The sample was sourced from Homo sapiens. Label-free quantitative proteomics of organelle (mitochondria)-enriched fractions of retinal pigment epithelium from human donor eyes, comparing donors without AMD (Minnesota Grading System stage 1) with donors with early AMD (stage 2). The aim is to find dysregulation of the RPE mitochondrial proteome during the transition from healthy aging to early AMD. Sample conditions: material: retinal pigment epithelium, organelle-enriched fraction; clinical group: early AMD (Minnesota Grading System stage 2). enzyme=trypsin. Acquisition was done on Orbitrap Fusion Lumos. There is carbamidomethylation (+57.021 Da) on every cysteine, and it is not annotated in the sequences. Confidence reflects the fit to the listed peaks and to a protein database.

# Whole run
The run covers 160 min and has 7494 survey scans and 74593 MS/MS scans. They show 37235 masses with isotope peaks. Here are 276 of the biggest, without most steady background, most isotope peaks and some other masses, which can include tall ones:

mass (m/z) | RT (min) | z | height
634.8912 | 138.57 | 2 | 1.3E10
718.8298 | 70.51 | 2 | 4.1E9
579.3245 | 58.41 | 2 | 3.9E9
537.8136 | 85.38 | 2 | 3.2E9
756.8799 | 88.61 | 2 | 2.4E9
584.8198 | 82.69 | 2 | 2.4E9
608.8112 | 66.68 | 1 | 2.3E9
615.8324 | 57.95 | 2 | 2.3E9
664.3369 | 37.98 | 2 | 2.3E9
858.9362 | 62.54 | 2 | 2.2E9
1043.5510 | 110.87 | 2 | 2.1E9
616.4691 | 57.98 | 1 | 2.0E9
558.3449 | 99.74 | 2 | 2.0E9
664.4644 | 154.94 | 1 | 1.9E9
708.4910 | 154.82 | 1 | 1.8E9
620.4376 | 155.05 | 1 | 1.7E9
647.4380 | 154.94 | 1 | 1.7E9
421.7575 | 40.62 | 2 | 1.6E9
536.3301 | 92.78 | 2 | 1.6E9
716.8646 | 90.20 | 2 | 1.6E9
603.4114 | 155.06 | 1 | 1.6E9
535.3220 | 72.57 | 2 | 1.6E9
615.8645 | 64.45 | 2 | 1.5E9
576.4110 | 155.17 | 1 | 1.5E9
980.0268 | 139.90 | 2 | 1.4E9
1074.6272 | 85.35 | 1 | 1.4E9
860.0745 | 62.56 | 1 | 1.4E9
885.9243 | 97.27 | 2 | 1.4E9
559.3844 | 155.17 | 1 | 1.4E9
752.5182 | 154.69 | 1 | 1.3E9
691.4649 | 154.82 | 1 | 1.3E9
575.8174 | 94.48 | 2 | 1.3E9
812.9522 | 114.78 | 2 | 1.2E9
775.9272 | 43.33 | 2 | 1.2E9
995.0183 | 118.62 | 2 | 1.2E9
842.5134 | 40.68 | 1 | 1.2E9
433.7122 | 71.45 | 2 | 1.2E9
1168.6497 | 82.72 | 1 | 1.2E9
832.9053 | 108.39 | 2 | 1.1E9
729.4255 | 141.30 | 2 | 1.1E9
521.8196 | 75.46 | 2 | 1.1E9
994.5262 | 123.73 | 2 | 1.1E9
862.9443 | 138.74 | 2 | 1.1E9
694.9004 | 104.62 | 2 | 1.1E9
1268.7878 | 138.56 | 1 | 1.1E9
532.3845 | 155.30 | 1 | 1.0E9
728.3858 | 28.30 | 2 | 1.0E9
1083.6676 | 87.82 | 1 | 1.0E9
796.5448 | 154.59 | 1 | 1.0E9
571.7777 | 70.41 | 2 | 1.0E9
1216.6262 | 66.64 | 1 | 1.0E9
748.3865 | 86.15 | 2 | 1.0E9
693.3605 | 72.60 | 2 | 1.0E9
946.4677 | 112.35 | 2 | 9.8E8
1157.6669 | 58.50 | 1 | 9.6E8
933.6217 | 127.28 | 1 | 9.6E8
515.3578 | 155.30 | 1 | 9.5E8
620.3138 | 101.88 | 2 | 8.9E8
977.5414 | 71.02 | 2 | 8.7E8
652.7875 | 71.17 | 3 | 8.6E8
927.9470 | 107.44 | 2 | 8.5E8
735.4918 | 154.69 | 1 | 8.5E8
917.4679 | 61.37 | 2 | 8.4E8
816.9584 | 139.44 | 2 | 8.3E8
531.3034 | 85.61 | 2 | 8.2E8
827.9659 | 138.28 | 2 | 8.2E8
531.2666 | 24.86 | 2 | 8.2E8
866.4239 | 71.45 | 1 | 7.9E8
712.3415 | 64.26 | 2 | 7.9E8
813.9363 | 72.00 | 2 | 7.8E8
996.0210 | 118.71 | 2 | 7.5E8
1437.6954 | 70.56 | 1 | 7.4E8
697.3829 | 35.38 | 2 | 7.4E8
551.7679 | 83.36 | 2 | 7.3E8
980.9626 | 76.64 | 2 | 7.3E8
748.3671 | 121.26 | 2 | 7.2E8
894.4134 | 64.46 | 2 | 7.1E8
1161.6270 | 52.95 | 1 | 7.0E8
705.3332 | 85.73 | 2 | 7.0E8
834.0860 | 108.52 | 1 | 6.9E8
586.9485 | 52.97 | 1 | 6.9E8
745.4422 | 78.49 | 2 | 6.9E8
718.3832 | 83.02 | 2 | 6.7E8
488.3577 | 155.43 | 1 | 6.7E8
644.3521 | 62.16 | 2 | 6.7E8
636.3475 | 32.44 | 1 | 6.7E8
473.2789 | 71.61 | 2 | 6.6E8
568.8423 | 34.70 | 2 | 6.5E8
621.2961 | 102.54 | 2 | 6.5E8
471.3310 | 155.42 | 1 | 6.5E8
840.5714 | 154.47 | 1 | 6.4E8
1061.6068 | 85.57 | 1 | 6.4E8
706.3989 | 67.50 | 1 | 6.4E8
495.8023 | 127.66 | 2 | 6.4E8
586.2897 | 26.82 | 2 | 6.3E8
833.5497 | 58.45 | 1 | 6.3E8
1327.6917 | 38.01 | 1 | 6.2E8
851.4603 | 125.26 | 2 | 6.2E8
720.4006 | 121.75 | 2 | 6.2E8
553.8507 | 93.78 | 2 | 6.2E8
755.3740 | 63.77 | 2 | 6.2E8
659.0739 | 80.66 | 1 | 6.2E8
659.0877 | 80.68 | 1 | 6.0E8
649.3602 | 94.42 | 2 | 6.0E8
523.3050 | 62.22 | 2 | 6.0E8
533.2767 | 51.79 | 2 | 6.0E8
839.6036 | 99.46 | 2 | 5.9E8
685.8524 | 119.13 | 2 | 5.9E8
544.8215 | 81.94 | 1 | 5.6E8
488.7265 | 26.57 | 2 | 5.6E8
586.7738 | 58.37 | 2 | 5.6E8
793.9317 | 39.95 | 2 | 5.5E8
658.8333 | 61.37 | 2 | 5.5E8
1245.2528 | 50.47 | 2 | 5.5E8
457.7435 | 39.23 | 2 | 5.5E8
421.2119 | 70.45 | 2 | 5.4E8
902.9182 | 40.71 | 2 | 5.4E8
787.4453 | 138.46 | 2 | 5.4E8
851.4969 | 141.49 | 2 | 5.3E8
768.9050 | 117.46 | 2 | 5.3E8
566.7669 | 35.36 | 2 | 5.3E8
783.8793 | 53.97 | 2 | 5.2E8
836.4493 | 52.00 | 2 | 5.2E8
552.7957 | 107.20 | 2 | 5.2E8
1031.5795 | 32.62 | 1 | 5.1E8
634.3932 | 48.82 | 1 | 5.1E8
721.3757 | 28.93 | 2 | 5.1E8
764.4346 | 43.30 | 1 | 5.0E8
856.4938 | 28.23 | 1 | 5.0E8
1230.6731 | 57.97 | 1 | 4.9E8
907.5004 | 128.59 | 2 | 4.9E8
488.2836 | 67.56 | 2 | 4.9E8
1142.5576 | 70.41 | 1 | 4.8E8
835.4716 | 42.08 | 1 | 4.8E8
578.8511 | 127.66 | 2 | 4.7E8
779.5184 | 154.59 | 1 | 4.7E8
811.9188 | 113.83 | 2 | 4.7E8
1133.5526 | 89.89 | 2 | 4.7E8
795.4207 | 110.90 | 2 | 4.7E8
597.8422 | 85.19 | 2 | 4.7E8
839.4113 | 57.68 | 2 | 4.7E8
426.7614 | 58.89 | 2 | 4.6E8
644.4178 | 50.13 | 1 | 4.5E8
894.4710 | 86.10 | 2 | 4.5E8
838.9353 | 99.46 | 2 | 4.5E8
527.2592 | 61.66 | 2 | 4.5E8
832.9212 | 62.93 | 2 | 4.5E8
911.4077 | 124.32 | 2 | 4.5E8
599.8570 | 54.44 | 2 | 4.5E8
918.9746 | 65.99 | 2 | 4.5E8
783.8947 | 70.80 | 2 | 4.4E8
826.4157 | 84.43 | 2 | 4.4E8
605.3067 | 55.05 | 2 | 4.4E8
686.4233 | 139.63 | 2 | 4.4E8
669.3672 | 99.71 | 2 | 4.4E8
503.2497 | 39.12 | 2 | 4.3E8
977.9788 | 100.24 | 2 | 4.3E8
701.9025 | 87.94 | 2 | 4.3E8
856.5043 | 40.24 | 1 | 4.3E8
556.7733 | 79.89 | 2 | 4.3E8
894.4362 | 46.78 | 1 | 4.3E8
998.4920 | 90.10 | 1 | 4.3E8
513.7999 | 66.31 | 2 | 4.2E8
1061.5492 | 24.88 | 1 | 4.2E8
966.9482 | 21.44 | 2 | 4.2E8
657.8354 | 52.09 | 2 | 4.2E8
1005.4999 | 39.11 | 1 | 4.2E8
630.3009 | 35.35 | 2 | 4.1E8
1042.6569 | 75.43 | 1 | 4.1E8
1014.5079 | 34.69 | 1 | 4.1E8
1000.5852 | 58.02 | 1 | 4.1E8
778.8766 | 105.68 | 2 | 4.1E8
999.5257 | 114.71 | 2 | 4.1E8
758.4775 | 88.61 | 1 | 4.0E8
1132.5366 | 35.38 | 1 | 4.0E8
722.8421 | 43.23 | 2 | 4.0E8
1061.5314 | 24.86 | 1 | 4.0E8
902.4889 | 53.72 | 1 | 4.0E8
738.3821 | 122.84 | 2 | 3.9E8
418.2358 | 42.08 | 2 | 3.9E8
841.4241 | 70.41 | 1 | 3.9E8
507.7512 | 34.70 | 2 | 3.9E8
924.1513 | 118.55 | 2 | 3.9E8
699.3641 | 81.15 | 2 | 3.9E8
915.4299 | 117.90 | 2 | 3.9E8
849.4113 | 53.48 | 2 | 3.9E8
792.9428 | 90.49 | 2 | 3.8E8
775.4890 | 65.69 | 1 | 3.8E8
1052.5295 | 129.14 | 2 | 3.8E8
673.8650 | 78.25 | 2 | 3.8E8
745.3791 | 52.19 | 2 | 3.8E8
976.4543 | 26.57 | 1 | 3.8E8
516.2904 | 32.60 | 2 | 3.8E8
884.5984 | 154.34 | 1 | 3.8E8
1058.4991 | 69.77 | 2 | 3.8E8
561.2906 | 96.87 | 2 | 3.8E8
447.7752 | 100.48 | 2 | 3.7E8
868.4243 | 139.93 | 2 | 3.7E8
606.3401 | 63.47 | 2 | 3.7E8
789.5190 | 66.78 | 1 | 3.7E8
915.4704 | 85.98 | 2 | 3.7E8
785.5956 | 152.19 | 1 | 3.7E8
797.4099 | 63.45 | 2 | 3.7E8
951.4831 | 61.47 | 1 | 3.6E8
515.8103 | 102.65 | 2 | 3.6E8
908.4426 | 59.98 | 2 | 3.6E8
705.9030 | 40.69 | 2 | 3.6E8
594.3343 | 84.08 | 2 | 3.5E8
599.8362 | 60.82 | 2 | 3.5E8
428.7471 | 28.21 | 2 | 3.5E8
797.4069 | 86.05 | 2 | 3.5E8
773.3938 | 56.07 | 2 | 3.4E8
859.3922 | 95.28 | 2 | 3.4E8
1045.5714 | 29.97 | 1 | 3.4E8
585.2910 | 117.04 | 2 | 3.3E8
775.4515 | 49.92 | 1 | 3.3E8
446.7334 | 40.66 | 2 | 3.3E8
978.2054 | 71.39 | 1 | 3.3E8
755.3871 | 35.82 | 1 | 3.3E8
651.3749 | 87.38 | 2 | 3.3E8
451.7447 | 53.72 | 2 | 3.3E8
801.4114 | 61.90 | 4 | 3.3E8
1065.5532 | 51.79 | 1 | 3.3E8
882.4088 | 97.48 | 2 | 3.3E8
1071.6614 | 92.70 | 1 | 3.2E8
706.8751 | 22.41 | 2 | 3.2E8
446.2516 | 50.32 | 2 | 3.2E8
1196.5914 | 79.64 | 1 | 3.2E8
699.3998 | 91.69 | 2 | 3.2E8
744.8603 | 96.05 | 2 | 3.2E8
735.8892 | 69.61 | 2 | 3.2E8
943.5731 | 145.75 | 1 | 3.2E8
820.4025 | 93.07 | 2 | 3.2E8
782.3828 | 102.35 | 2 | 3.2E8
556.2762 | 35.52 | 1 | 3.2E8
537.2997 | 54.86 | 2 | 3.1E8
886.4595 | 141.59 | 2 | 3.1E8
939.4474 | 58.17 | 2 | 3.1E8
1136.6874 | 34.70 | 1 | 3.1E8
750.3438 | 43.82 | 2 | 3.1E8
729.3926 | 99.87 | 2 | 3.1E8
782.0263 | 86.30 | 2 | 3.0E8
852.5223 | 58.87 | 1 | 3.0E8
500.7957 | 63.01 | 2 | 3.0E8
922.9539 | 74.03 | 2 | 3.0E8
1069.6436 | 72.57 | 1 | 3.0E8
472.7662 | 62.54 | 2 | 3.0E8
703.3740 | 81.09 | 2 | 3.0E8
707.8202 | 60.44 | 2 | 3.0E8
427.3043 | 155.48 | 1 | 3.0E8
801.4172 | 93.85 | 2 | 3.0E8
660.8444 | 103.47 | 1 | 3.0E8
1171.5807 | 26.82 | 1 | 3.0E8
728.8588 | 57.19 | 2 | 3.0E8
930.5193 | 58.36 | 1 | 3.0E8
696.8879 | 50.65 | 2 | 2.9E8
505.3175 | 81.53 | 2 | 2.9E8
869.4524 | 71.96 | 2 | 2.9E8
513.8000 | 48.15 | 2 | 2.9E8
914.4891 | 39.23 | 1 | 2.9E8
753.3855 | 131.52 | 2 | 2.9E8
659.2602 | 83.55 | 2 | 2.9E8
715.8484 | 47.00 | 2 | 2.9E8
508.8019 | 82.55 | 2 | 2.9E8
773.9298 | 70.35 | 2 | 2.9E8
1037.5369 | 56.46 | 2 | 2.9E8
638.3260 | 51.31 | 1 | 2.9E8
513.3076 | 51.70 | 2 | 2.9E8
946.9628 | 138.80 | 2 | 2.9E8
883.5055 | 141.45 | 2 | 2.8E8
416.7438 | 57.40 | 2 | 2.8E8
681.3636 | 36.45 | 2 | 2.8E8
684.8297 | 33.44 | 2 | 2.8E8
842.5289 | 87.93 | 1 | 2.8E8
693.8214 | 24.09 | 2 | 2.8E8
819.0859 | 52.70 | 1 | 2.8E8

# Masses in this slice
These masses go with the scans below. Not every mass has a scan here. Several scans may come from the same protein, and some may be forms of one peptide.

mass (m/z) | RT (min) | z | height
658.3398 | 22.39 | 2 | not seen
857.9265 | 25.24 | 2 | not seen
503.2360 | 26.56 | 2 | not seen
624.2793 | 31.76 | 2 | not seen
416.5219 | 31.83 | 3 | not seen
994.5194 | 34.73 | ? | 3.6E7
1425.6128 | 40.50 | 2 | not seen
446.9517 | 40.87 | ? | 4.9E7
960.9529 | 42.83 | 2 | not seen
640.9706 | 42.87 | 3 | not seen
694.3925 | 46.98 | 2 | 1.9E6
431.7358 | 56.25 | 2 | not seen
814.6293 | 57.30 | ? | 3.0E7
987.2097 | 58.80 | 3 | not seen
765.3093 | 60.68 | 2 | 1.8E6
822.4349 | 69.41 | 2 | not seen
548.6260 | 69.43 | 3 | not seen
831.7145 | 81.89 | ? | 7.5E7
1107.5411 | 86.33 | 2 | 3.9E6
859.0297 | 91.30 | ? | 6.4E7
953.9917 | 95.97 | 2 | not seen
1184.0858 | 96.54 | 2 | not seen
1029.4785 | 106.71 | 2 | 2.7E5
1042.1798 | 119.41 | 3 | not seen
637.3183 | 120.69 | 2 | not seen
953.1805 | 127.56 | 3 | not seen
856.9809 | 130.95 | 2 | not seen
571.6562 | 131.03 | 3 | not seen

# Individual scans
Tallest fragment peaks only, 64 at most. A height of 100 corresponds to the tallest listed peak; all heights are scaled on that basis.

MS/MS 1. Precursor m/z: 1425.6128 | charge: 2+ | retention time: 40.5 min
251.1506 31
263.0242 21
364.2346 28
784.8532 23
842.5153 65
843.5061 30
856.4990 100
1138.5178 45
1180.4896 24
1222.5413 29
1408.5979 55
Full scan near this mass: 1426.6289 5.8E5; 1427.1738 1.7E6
Fragment ions:
ion	m/z
b2	251.1506
b3	364.2346
b11	1222.5413
Putative peptide: LHLAGPCCPSEMDTTETSGPGNHPER
Match confidence: about even, 60%
Could also be: anything else (about even, 40%)
Source protein: Retbindin (RTBDN, Q9BSG5), if the peptide is right

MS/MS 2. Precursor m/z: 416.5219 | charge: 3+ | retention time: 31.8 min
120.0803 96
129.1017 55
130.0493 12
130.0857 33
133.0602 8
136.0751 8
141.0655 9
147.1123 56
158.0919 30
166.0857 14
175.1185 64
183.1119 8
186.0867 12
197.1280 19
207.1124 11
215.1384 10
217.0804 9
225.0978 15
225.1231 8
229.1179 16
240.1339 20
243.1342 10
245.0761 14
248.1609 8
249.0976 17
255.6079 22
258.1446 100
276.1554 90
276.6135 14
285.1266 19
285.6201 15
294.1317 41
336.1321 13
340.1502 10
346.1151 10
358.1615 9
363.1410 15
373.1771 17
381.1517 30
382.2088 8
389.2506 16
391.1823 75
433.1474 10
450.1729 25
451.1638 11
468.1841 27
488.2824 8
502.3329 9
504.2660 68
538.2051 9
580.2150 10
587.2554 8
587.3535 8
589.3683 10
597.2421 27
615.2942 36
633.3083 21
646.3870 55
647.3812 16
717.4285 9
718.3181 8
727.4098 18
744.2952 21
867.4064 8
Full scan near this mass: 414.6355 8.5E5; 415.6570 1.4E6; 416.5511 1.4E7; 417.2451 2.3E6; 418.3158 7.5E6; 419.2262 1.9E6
Fragment ions:
ion	m/z
y1	147.1123
y2	276.1554
y3	391.1823
y4	504.2660
y5	633.3083
y7	867.4064
b3	381.1517
b4	468.1841
b6	744.2952
y1-H2O	129.1017
y1-NH3	130.0857
y2-H2O	258.1446
y5-H2O	615.2942
b3-H2O	363.1410
b4-H2O	450.1729
b5-H2O	597.2421
internal-EL-CO	215.1384
internal-DE-CO	217.0804
internal-HS	225.0978
internal-EL-H2O	225.1231
internal-LD	229.1179
internal-EL	243.1342
internal-DE	245.0761
internal-ELD-H2O	340.1502
internal-ELD	358.1615
immonium F	120.0803
Putative peptide: DQHSFELDEK
Match confidence: almost certain, 99%
Source protein: Atlastin-3 (ATL3, Q6DD88)

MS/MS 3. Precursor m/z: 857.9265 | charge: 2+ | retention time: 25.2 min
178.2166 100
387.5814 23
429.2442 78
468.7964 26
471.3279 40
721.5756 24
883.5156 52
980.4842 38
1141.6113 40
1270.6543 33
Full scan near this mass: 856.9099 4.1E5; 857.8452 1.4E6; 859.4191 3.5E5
Fragment ions:
ion	m/z
y4	471.3279
y8	883.5156
y10	1141.6113
y11	1270.6543
Putative peptide: SASQAEEEPSVEPVKK
Match confidence: highly likely, 90%
Source protein: Voltage-dependent L-type calcium channel subunit beta-2 (CACNB2, Q08289)

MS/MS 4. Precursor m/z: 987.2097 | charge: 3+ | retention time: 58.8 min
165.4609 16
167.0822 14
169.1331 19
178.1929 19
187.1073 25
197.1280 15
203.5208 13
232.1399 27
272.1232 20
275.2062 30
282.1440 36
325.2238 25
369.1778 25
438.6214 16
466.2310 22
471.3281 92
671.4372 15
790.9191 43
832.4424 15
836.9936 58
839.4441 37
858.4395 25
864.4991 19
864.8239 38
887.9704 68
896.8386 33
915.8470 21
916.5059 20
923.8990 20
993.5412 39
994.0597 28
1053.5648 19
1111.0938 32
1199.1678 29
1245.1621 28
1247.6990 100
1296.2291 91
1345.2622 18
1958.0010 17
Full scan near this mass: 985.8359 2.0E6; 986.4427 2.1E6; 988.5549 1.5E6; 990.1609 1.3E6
Fragment ions:
ion	m/z
y2	275.2062
y4	471.3281
y6	671.4372
y15++	836.9936
y18++	993.5412
y22++	1199.1678
y23++	1247.6990
y24++	1296.2291
y25+++	896.8386
y26+++	915.8470
b3	272.1232
b4	369.1778
b5	466.2310
b24++	1245.1621
b11-H2O	1053.5648
a2	187.1073
internal-PV-CO	169.1331
internal-PV	197.1280
internal-PSP	282.1440
internal-PVK	325.2238
Putative peptide: DVGPPPPVSKPSEPRPSPEPQISIPVKK
Match confidence: highly likely, 90%
Source protein: Pyruvate dehydrogenase protein X component, mitochondrial (PDHX, O00330)

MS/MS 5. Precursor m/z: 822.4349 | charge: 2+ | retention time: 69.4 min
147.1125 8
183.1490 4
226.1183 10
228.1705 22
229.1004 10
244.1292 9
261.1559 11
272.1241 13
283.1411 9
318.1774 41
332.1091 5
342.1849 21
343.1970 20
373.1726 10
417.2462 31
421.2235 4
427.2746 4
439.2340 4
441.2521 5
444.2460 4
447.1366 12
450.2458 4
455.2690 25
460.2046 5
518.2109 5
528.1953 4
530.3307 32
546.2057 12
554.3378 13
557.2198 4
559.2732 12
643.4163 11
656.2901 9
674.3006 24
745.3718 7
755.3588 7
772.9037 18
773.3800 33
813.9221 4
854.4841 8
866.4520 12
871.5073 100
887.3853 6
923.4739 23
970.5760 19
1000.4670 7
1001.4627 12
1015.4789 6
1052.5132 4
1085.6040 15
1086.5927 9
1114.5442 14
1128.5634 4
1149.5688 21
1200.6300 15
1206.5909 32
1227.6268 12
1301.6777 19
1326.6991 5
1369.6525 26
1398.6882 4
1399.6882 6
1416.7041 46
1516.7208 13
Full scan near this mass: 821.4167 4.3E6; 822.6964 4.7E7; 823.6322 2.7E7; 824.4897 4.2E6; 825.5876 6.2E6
Fragment ions:
ion	m/z
y1	147.1125
y2	261.1559
y3	318.1774
y4	417.2462
y5	530.3307
y6	643.4163
y8	871.5073
y9	970.5760
y10	1085.6040
y11	1200.6300
y12	1301.6777
y13	1416.7041
y14++	772.9037
b2	228.1705
b3	343.1970
b4	444.2460
b5	559.2732
b6	674.3006
b9	1001.4627
b10	1114.5442
b11	1227.6268
b12	1326.6991
y2-NH3	244.1292
y8-NH3	854.4841
y13-H2O	1398.6882
y13-NH3	1399.6882
b6-H2O	656.2901
b7-H2O	755.3588
parent-NH3++	813.9221
internal-PM	229.1004
internal-DTD	332.1091
internal-PMI	342.1849
internal-VPMI	441.2521
internal-DTDD	447.1366
internal-PMIL	455.2690
internal-KDTD	460.2046
internal-PMILV	554.3378
Putative peptide: VKDTDDVPMILVGNK
Match confidence: almost certain, 99%
Source protein: Ras-related protein Rap-1b (RAP1B, P61224) (or a close relative)
Likely co-fragmented peptide: KFYGPEGPYGVFAGR (2+), giving b3 439.2340, y4 450.2458, y8 866.4520, y9 923.4739, y10 1052.5132, y11 1149.5688, y12 1206.5909, y13 1369.6525, y14 1516.7208

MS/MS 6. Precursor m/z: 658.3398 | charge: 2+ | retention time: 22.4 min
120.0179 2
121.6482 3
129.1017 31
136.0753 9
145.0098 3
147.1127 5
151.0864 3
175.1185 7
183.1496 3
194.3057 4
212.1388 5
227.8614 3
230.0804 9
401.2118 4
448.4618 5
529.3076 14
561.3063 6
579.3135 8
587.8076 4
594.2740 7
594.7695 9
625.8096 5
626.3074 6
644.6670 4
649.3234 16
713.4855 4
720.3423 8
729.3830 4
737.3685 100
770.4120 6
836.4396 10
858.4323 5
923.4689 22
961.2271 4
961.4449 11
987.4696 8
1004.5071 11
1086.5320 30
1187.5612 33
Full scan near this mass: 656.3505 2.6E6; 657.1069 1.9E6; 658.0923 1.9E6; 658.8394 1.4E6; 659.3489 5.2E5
Fragment ions:
ion	m/z
y1	175.1185
y6	737.3685
y7	836.4396
y8	923.4689
y9	1086.5320
b5	579.3135
y6-NH3	720.3423
b2-H2O	212.1388
b5-H2O	561.3063
immonium Y	136.0753
Putative peptide: KTYSVPAHQER
Match confidence: almost certain, 99%
Source protein: Holocytochrome c-type synthase (HCCS, P53701)

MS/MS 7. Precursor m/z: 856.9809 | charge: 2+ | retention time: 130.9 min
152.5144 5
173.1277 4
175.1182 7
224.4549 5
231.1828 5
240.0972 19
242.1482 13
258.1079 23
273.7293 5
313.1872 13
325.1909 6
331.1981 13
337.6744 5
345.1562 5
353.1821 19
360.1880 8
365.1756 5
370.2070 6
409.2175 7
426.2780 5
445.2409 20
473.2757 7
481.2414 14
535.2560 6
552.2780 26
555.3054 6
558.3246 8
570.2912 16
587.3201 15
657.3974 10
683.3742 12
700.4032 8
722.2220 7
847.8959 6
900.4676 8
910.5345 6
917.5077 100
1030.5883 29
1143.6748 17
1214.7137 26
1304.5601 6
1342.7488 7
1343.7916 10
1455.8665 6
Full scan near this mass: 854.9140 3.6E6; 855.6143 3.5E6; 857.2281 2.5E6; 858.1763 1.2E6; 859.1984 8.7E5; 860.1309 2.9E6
Fragment ions:
ion	m/z
y3	331.1981
y4	445.2409
y5	558.3246
y6	657.3974
y8	917.5077
y9	1030.5883
y10	1143.6748
y11	1214.7137
y13	1455.8665
b2	258.1079
b5	570.2912
b6	683.3742
y3-H2O	313.1872
b2-H2O	240.0972
b3-H2O	353.1821
b4-H2O	481.2414
b5-H2O	552.2780
internal-QL	242.1482
internal-QLQ	370.2070
internal-IPYV	473.2757
internal-PYVLN	587.3201
Putative peptide: EQLQALIPYVLNPSK
Match confidence: almost certain, 99%
Source protein: Atlastin-3 (ATL3, Q6DD88)

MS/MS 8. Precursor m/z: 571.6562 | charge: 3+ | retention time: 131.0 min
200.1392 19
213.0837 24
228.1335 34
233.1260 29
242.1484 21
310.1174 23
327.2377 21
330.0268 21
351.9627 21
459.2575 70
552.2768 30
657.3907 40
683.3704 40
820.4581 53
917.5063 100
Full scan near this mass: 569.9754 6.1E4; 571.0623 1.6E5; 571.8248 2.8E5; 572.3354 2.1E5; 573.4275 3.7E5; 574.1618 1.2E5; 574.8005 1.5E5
Same neutral mass as scan 7, at another charge and at about the same time. Recurring here: that scan's b6, y6 and y8.
Fragment ions:
ion	m/z
y6	657.3907
y7	820.4581
y8	917.5063
y8++	459.2575
b6	683.3704
b5-H2O	552.2768
internal-LN-CO	200.1392
internal-LN	228.1335
internal-QL	242.1484
Putative peptide: EQLQALIPYVLNPSK
Match confidence: highly likely, 90%
Source protein: Atlastin-3 (ATL3, Q6DD88)

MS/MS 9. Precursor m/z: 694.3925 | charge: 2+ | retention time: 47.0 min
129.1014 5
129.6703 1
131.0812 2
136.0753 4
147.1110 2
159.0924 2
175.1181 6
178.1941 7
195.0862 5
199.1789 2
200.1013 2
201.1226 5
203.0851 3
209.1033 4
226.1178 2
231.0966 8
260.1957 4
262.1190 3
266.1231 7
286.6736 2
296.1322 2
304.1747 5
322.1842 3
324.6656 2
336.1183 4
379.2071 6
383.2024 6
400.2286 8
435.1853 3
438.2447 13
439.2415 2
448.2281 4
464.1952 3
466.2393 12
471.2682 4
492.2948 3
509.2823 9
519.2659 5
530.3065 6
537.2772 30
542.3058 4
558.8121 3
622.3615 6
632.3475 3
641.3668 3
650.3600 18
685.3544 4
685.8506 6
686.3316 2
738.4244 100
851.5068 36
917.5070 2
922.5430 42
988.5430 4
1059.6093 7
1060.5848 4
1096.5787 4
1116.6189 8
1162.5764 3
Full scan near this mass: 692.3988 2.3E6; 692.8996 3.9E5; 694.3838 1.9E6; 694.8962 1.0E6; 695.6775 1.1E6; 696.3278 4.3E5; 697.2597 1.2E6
Fragment ions:
ion	m/z
y1	175.1181
y4	400.2286
y5	471.2682
y6	542.3058
y7	641.3668
y8	738.4244
y9	851.5068
y10	922.5430
y11	1059.6093
y11++	530.3065
y12	1116.6189
y12++	558.8121
b5	466.2393
b6	537.2772
b7	650.3600
b10	917.5070
b11	988.5430
y4-NH3	383.2024
b5-H2O	448.2281
b6-H2O	519.2659
b7-H2O	632.3475
a2	131.0812
a5	438.2447
a6	509.2823
a7	622.3615
internal-GH	195.0862
internal-HA	209.1033
internal-APG	226.1178
internal-GHA	266.1231
internal-HAL	322.1842
internal-ALGH	379.2071
Putative peptide: SALGHALPVAAPGAR
Match confidence: almost certain, 99%
Source protein: Retbindin (RTBDN, Q9BSG5)

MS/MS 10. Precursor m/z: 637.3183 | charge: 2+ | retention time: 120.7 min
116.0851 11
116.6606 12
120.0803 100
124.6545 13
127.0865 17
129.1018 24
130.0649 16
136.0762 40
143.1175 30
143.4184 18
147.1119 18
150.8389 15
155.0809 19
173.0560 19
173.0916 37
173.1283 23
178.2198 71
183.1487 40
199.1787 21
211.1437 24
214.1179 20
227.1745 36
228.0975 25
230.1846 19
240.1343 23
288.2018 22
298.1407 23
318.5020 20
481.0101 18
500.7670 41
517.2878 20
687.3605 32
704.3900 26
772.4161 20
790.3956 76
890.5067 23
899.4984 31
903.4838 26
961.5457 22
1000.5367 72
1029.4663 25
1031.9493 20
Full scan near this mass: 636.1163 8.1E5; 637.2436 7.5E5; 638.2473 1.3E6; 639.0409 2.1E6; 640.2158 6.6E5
Fragment ions:
ion	m/z
y4	517.2878
y6	790.3956
y7	903.4838
y8	1000.5367
y8++	500.7670
b2	173.0560
Putative peptide: DGTPLSWWVGR
Match confidence: almost certain, 99%
Source protein: Contactin-associated protein-like 3B (CNTNAP3B, Q96NU0) (or a close relative)

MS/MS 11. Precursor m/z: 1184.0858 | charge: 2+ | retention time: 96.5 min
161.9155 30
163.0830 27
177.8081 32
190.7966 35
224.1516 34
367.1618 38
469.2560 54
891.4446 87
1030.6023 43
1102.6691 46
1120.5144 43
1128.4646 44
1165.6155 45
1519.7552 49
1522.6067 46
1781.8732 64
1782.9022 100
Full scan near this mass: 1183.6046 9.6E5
Fragment ions: none made
Putative peptide: unassigned

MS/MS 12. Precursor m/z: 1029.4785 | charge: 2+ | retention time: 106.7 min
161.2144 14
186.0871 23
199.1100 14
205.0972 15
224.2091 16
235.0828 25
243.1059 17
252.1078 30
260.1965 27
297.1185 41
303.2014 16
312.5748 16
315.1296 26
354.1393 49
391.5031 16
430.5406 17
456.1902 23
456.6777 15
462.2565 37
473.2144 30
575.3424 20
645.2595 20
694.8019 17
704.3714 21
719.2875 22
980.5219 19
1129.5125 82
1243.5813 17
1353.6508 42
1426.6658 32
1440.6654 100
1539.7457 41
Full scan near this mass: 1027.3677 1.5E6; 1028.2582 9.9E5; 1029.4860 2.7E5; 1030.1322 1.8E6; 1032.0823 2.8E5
Fragment ions:
ion	m/z
y2	260.1965
y4	462.2565
y5	575.3424
y6	704.3714
y8	980.5219
y11	1353.6508
y12	1440.6654
y13	1539.7457
b3	315.1296
b3-H2O	297.1185
b4-H2O	354.1393
internal-GQ	186.0871
internal-GF	205.0972
Putative peptide: EGQGFVSEDEYLEISDIK
Match confidence: almost certain, 99%
Source protein: Opioid-binding protein/cell adhesion molecule (OPCML, Q14982)

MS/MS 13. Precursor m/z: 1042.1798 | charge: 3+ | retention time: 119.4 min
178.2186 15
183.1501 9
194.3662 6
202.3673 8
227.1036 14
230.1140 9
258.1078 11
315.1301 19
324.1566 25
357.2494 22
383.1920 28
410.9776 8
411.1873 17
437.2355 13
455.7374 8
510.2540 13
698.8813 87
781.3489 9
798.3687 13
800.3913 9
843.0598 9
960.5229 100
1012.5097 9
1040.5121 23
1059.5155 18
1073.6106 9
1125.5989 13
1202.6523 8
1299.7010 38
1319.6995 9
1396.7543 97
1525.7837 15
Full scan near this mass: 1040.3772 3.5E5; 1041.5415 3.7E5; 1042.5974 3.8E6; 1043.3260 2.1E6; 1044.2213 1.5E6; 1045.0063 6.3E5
Fragment ions:
ion	m/z
y3	357.2494
y9	960.5229
y10	1073.6106
y11	1202.6523
y12	1299.7010
y13	1396.7543
y13++	698.8813
y14	1525.7837
b2	258.1078
b3	315.1301
b10	1059.5155
b4-NH3	411.1873
b5-NH3	510.2540
b8-NH3	798.3687
a2	230.1140
internal-EP	227.1036
internal-EPP	324.1566
internal-PPEL	437.2355
Putative peptide: QEGIVSNSIMYFTEEPPELPANSPHPLK
Match confidence: highly likely, 90%
Source protein: H(+)/Cl(-) exchange transporter 4 (CLCN4, P51793)

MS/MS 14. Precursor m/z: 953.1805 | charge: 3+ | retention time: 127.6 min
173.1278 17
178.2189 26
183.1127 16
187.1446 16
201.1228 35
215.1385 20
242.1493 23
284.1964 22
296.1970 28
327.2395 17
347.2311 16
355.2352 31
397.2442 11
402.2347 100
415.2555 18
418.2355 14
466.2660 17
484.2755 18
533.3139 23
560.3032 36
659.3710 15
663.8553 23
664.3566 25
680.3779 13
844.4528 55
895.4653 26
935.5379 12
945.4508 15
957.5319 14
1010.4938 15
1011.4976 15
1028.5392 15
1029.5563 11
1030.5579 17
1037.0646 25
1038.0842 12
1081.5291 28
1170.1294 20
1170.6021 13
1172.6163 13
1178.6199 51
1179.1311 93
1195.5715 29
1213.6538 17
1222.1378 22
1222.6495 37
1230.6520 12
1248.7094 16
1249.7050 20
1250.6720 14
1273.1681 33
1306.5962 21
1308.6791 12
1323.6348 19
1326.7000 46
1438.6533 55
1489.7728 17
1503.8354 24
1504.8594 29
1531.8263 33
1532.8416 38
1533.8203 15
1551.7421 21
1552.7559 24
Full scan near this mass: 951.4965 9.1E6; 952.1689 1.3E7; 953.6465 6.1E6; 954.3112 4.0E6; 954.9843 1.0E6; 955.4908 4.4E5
Fragment ions:
ion	m/z
y4	402.2347
y6	560.3032
y7	659.3710
y9	844.4528
y10	957.5319
y12	1172.6163
y14	1326.7000
y14++	663.8553
y20++	1037.0646
y22++	1178.6199
y23++	1222.1378
b2	201.1228
b4	415.2555
b11	1248.7094
b13	1531.8263
y14-H2O	1308.6791
y20-NH3++	1028.5392
y22-NH3++	1170.1294
b2-H2O	183.1127
b3-H2O	296.1970
b4-H2O	397.2442
b5-H2O	484.2755
a2	173.1278
a13	1503.8354
internal-TL-CO	187.1446
internal-TL	215.1385
y14++ isotope	664.3566
y22++ isotope	1179.1311
y23++ isotope	1222.6495
b11 isotope	1249.7050
b13 isotope	1532.8416
Putative peptide: VTLTSPWPRPLPWPGNTLGQVGTPGTK
Match confidence: highly likely, 90%
Source protein: GH3 domain-containing protein (GHDC, Q8N2G8)

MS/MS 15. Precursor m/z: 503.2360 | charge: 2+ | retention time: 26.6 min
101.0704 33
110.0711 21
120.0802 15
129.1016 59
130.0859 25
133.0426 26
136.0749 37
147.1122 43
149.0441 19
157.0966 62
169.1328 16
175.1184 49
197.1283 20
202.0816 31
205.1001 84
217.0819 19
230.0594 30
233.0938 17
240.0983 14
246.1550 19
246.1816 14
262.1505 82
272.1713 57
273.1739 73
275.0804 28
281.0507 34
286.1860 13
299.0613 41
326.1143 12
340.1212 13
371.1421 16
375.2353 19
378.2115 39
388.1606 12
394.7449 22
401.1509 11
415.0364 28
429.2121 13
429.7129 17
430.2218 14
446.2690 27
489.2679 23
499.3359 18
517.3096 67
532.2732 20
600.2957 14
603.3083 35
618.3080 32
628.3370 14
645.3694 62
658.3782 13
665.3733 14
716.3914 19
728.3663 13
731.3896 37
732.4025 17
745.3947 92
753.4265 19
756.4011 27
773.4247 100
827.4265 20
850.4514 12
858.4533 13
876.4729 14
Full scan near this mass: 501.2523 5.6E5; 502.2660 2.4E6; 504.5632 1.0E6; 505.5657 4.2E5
Fragment ions:
ion	m/z
y1	147.1122
y2	246.1816
y4	489.2679
y5	618.3080
y6	731.3896
b2	275.0804
b3	388.1606
y1-H2O	129.1016
y1-NH3	130.0859
y5-H2O	600.2957
y7-H2O	827.4265
b3-NH3	371.1421
a1	133.0426
immonium Q	101.0704
Putative peptide: CNLEDQVK
Match confidence: almost certain, 99%
Source protein: Transport and Golgi organization protein 1 homolog (MIA3, Q5JRA6)

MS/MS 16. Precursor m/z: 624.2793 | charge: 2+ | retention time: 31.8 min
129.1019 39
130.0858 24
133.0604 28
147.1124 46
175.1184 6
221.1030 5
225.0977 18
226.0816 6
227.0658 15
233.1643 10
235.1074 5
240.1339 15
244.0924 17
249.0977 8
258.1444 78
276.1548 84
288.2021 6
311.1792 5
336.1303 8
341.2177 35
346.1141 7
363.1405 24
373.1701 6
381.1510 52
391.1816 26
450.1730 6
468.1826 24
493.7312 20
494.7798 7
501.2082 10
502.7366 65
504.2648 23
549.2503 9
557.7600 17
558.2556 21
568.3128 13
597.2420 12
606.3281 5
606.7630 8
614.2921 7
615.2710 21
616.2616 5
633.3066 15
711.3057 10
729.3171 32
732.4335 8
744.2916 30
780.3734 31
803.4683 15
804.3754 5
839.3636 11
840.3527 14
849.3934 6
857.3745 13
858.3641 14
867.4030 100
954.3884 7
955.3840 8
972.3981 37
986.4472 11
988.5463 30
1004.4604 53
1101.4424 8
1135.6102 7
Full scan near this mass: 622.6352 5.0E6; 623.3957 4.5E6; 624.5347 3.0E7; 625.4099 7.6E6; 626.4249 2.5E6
Same neutral mass as scan 2, in a different charge state and at about the same time. Shared peaks include scan 2's b4, b6, y1, y2, y3, y4, y5 and y7.
Fragment ions:
ion	m/z
y1	147.1124
y2	276.1548
y3	391.1816
y4	504.2648
y5	633.3066
y6	780.3734
y7	867.4030
y8	1004.4604
y8++	502.7366
b2	244.0924
b3	381.1510
b4	468.1826
b6	744.2916
b7	857.3745
b8	972.3981
b9	1101.4424
y1-H2O	129.1019
y1-NH3	130.0858
y2-H2O	258.1444
y3-H2O	373.1701
y7-H2O	849.3934
y8-H2O	986.4472
y8-H2O++	493.7312
y9-H2O++	557.7600
y9-NH3++	558.2556
b2-H2O	226.0816
b2-NH3	227.0658
b3-H2O	363.1405
b4-H2O	450.1730
b5-H2O	597.2420
b7-H2O	839.3636
b7-NH3	840.3527
b8-H2O	954.3884
b8-NH3	955.3840
parent-H2O++	615.2710
internal-HS	225.0977
internal-SF	235.1074
internal-HSFE	501.2082
Putative peptide: DQHSFELDEK
Match confidence: almost certain, 99%
Source protein: Atlastin-3 (ATL3, Q6DD88)
Likely co-fragmented peptide: IFGQANTTLKR (2+), giving y1 175.1184, y6 732.4335, y7 803.4683, y9 988.5463, y10 1135.6102

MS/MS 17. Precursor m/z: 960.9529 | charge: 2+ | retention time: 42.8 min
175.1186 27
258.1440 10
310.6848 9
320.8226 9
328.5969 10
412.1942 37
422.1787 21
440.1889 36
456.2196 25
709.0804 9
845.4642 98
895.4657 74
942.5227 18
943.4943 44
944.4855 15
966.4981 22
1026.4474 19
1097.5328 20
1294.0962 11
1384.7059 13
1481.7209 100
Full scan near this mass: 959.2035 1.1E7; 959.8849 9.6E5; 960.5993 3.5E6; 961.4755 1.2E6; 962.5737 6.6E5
Fragment ions:
ion	m/z
y1	175.1186
y9	895.4657
y10	966.4981
y11	1097.5328
y14	1481.7209
b5	440.1889
b10	1026.4474
b5-H2O	422.1787
a5	412.1942
Putative peptide: GTGSHPWTMAPPPGSTPSR
Match confidence: highly likely, 90%
Source protein: RNA-binding protein Musashi homolog 1 (MSI1, O43347)

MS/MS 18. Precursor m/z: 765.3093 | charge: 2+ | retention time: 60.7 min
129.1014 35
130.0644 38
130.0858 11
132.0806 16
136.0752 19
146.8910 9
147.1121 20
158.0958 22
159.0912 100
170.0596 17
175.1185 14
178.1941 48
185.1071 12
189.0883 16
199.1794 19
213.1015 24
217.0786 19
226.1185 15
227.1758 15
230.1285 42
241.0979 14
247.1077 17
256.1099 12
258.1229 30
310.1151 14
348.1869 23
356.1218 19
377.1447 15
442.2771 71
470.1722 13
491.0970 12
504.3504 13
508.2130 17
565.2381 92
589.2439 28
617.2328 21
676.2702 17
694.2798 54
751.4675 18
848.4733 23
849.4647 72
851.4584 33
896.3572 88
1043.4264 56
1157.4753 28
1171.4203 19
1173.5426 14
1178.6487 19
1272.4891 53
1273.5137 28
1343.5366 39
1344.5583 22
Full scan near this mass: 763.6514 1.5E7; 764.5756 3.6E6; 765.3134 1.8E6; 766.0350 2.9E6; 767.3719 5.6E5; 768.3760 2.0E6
Fragment ions:
ion	m/z
y1	147.1121
y4	348.1869
y5	508.2130
y6	565.2381
y7	694.2798
y9	896.3572
y10	1043.4264
y11	1157.4753
y12	1272.4891
y13	1343.5366
b2	258.1229
y1-H2O	129.1014
y1-NH3	130.0858
y7-H2O	676.2702
b5-NH3	617.2328
a2	230.1285
internal-DNF	377.1447
immonium W	159.0912
Putative peptide: WADNFMAEGCGGSK
Match confidence: almost certain, 99%
Source protein: Solute carrier family 35 member F6 (SLC35F6, Q8N357)

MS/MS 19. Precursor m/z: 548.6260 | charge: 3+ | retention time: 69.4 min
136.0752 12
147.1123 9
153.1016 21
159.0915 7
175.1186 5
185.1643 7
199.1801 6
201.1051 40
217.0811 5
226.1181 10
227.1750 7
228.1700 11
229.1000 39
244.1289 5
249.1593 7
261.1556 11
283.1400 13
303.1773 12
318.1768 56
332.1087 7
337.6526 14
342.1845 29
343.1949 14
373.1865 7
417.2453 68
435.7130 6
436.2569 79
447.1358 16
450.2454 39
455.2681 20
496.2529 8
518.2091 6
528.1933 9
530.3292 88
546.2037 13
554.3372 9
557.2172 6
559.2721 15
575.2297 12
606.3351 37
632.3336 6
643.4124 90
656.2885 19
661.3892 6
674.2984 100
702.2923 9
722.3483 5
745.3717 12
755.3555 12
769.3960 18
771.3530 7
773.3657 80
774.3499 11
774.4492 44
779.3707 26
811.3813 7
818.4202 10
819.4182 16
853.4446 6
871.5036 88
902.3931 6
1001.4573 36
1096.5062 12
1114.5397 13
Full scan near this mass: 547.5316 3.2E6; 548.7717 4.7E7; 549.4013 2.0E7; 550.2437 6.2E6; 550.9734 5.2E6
Same neutral mass as scan 5, in a different charge state and at about the same time. The peaks in common include scan 5's b10, y1, y2, y3, y4, y5, y6 and y8.
Fragment ions:
ion	m/z
y1	147.1123
y2	261.1556
y3	318.1768
y4	417.2453
y5	530.3292
y6	643.4124
y7	774.4492
y8	871.5036
y8++	436.2569
b2	228.1700
b3	343.1949
b5	559.2721
b6	674.2984
b6++	337.6526
b7	773.3657
b8++	435.7130
b9	1001.4573
b10	1114.5397
y2-NH3	244.1289
b6-H2O	656.2885
b7-H2O	755.3555
a7	745.3717
internal-IL-CO	199.1801
internal-PM-CO	201.1051
internal-DT	217.0811
internal-IL	227.1750
internal-PM	229.1000
internal-DTD	332.1087
internal-PMI	342.1845
internal-DTDD	447.1358
internal-PMIL	455.2681
internal-PMILV	554.3372
Putative peptide: VKDTDDVPMILVGNK
Match confidence: almost certain, 99%
Source protein: Ras-related protein Rap-1b (RAP1B, P61224) (or a close relative)
Likely co-fragmented peptide: KFYGPEGPYGVFAGR (3+), giving y1 175.1186, y3 303.1773, y4 450.2454, b4 496.2529, y6 606.3351, b6 722.3483, y7 769.3960, b7 779.3707, b10 1096.5062

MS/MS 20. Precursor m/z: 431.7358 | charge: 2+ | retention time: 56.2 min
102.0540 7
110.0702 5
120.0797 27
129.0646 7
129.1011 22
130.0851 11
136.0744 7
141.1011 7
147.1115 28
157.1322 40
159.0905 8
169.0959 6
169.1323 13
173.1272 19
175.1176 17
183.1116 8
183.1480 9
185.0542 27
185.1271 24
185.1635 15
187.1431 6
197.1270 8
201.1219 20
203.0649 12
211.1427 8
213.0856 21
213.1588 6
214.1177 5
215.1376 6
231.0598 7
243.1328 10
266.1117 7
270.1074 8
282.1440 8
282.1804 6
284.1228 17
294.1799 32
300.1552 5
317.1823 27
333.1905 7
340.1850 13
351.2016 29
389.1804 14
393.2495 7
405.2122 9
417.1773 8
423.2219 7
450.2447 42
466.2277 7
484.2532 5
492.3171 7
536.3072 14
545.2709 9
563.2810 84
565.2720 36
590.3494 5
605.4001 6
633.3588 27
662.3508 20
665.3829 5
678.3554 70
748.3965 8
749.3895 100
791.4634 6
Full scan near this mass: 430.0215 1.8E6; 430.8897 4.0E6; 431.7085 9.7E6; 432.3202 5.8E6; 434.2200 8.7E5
Fragment ions:
ion	m/z
y1	147.1115
y2	294.1799
y3	351.2016
y4	466.2277
y5	563.2810
y5++	282.1440
y6	662.3508
b2	201.1219
y1-H2O	129.1011
y1-NH3	130.0851
y3-H2O	333.1905
y5-H2O	545.2709
b2-H2O	183.1116
b3-H2O	282.1804
a2	173.1272
parent-NH3++	423.2219
internal-PDG	270.1074
internal-PDGF	417.1773
immonium F	120.0797
Putative peptide: LSVPDGFK
Match confidence: almost certain, 99%
Source protein: Band 3 anion transport protein (SLC4A1, P02730)
Likely co-fragmented peptide: IALDFQR (2+), giving y1 175.1176, b2 185.1271, y3 450.2447, y4 565.2720, y5 678.3554, y6 749.3895

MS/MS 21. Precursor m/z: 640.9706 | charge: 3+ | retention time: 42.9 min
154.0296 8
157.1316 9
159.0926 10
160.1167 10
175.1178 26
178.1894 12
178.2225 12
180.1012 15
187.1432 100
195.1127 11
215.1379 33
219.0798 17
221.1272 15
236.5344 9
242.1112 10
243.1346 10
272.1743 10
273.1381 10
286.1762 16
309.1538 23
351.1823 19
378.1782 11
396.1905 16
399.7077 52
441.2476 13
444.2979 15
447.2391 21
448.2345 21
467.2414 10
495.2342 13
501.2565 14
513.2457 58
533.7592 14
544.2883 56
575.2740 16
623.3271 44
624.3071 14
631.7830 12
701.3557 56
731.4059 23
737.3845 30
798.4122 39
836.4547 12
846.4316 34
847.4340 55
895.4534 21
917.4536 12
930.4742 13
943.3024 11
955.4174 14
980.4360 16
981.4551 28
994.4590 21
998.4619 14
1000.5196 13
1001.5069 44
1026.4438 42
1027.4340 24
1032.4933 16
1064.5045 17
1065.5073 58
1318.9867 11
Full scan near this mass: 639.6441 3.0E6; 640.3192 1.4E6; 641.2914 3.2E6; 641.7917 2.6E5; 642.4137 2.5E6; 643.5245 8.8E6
Same neutral mass as scan 17, in a different charge state and at about the same time. The peaks in common include that scan's b10, y1 and y9.
Fragment ions:
ion	m/z
y1	175.1178
y7	701.3557
y7++	351.1823
y8	798.4122
y8++	399.7077
y9	895.4534
y9++	448.2345
b9	955.4174
b10	1026.4438
internal-PGS	242.1112
immonium W	159.0926
Putative peptide: GTGSHPWTMAPPPGSTPSR
Match confidence: highly likely, 90%
Source protein: RNA-binding protein Musashi homolog 1 (MSI1, O43347)

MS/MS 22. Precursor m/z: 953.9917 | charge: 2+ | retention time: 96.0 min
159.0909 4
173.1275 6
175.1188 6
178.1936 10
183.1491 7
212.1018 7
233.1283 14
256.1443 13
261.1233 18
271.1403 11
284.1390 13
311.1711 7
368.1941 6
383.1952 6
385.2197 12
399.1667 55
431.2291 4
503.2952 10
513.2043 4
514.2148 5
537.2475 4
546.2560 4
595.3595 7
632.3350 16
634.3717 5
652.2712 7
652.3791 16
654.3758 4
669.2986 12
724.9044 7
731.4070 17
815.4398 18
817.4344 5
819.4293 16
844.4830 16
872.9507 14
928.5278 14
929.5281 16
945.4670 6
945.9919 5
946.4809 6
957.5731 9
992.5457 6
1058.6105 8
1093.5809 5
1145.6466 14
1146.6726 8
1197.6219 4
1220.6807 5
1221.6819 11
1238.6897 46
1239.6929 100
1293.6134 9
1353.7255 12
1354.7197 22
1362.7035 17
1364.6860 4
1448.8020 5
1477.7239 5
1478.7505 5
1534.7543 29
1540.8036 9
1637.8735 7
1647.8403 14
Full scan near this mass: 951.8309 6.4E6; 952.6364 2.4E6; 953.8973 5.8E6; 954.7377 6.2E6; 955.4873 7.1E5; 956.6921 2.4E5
Fragment ions:
ion	m/z
y3	385.2197
y5	595.3595
y6	652.3791
y7	815.4398
y8	928.5278
y11	1238.6897
y12	1353.7255
b3	271.1403
b4	368.1941
b6	669.2986
y6-H2O	634.3717
y11-H2O	1220.6807
b5-NH3	537.2475
b6-NH3	652.2712
internal-PNV	311.1711
internal-PWD	399.1667
immonium W	159.0909
Putative peptide: VGNPWDPNVLYGPLHTK
Match confidence: almost certain, 99%
Source protein: Alpha-aminoadipic semialdehyde dehydrogenase (ALDH7A1, P49419)
Likely co-fragmented peptide: YPLGDGCSTLLVETVQR (2+), giving y1 175.1188, b2 261.1233, b4 431.2291, y4 503.2952, b5 546.2560, y5 632.3350, y6 731.4070, y8 957.5731, y10 1145.6466, y12 1362.7035, y13 1477.7239, y14 1534.7543, y15 1647.8403

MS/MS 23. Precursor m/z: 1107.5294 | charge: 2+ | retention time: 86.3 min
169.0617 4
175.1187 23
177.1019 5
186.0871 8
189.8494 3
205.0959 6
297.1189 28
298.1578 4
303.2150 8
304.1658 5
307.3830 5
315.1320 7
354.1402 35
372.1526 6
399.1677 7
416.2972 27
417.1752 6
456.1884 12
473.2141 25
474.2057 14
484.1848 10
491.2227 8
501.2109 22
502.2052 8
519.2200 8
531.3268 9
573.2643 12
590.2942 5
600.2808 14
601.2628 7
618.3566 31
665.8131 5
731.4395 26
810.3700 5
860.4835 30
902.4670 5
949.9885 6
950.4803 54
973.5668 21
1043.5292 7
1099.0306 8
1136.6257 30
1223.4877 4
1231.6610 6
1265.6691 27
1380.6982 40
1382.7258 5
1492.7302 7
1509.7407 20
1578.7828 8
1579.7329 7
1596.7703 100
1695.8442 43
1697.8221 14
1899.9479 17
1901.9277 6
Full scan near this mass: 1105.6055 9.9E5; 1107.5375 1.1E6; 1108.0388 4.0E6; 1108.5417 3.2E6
Against scan 12, the neutral mass is about 156.10 Da heavier. The peaks in common include scan 12's b3. Moved by the same mass: scan 12's y2 to 416.2972 (y3 here), y4 to 618.3566 (y5 here), y5 to 731.4395 (y6 here), y6 to 860.4835 (y7 here), y8 to 1136.6257 (y9 here).
Fragment ions:
ion	m/z
y1	175.1187
y2	303.2150
y3	416.2972
y4	531.3268
y5	618.3566
y6	731.4395
y7	860.4835
y8	973.5668
y9	1136.6257
y10	1265.6691
y11	1380.6982
y12	1509.7407
y13	1596.7703
y14	1695.8442
y16	1899.9479
y16++	950.4803
b3	315.1320
b4	372.1526
b5	519.2200
y12-NH3	1492.7302
y13-NH3	1579.7329
b2-H2O	169.0617
b3-H2O	297.1189
b4-H2O	354.1402
b5-H2O	501.2109
b6-H2O	600.2808
b6-NH3	601.2628
b11-H2O	1223.4877
a5	491.2227
internal-GF-CO	177.1019
internal-GQ	186.0871
internal-GF	205.0959
internal-GFV	304.1658
Putative peptide: EGQGFVSEDEYLEISDIKR
Match confidence: almost certain, 99%
Source protein: Opioid-binding protein/cell adhesion molecule (OPCML, Q14982)

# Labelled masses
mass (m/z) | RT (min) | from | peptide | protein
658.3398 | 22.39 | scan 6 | KTYSVPAHQER | HCCS
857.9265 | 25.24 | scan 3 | SASQAEEEPSVEPVKK | CACNB2
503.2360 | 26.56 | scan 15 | CNLEDQVK | MIA3
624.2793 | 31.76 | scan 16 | DQHSFELDEK | ATL3
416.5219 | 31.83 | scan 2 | DQHSFELDEK | ATL3
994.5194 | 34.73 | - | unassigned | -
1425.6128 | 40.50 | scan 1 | LHLAGPCCPSEMDTTETSGPGNHPER (uncertain) | RTBDN, if the peptide is right
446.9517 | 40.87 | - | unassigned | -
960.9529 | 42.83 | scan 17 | GTGSHPWTMAPPPGSTPSR | MSI1
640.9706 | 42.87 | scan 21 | GTGSHPWTMAPPPGSTPSR | MSI1
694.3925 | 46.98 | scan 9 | SALGHALPVAAPGAR | RTBDN
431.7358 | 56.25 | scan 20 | LSVPDGFK | SLC4A1
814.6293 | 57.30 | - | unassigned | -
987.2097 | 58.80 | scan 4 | DVGPPPPVSKPSEPRPSPEPQISIPVKK | PDHX
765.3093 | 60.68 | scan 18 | WADNFMAEGCGGSK | SLC35F6
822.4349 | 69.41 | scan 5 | VKDTDDVPMILVGNK | RAP1B (or a close relative)
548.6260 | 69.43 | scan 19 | VKDTDDVPMILVGNK | RAP1B (or a close relative)
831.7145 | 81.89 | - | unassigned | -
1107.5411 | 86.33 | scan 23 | EGQGFVSEDEYLEISDIKR | OPCML
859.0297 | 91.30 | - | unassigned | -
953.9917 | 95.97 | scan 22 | VGNPWDPNVLYGPLHTK | ALDH7A1
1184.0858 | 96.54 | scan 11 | unassigned | -
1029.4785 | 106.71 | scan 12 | EGQGFVSEDEYLEISDIK | OPCML
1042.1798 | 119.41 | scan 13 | QEGIVSNSIMYFTEEPPELPANSPHPLK | CLCN4
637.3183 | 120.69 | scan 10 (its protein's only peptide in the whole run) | DGTPLSWWVGR | CNTNAP3B (or a close relative) (rests on one peptide)
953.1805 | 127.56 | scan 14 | VTLTSPWPRPLPWPGNTLGQVGTPGTK | GHDC
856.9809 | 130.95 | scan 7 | EQLQALIPYVLNPSK | ATL3
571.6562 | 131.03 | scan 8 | EQLQALIPYVLNPSK | ATL3

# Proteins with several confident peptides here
- Scans 2, 7, 8 and 16: 2 peptides of Atlastin-3 (ATL3, Q6DD88). These scans cover residues 35-44 and 291-305 of its 541 residues.
- Scans 12 and 23: 2 peptides of Opioid-binding protein/cell adhesion molecule (OPCML, Q14982). These scans cover residues 176-194 of its 345 residues.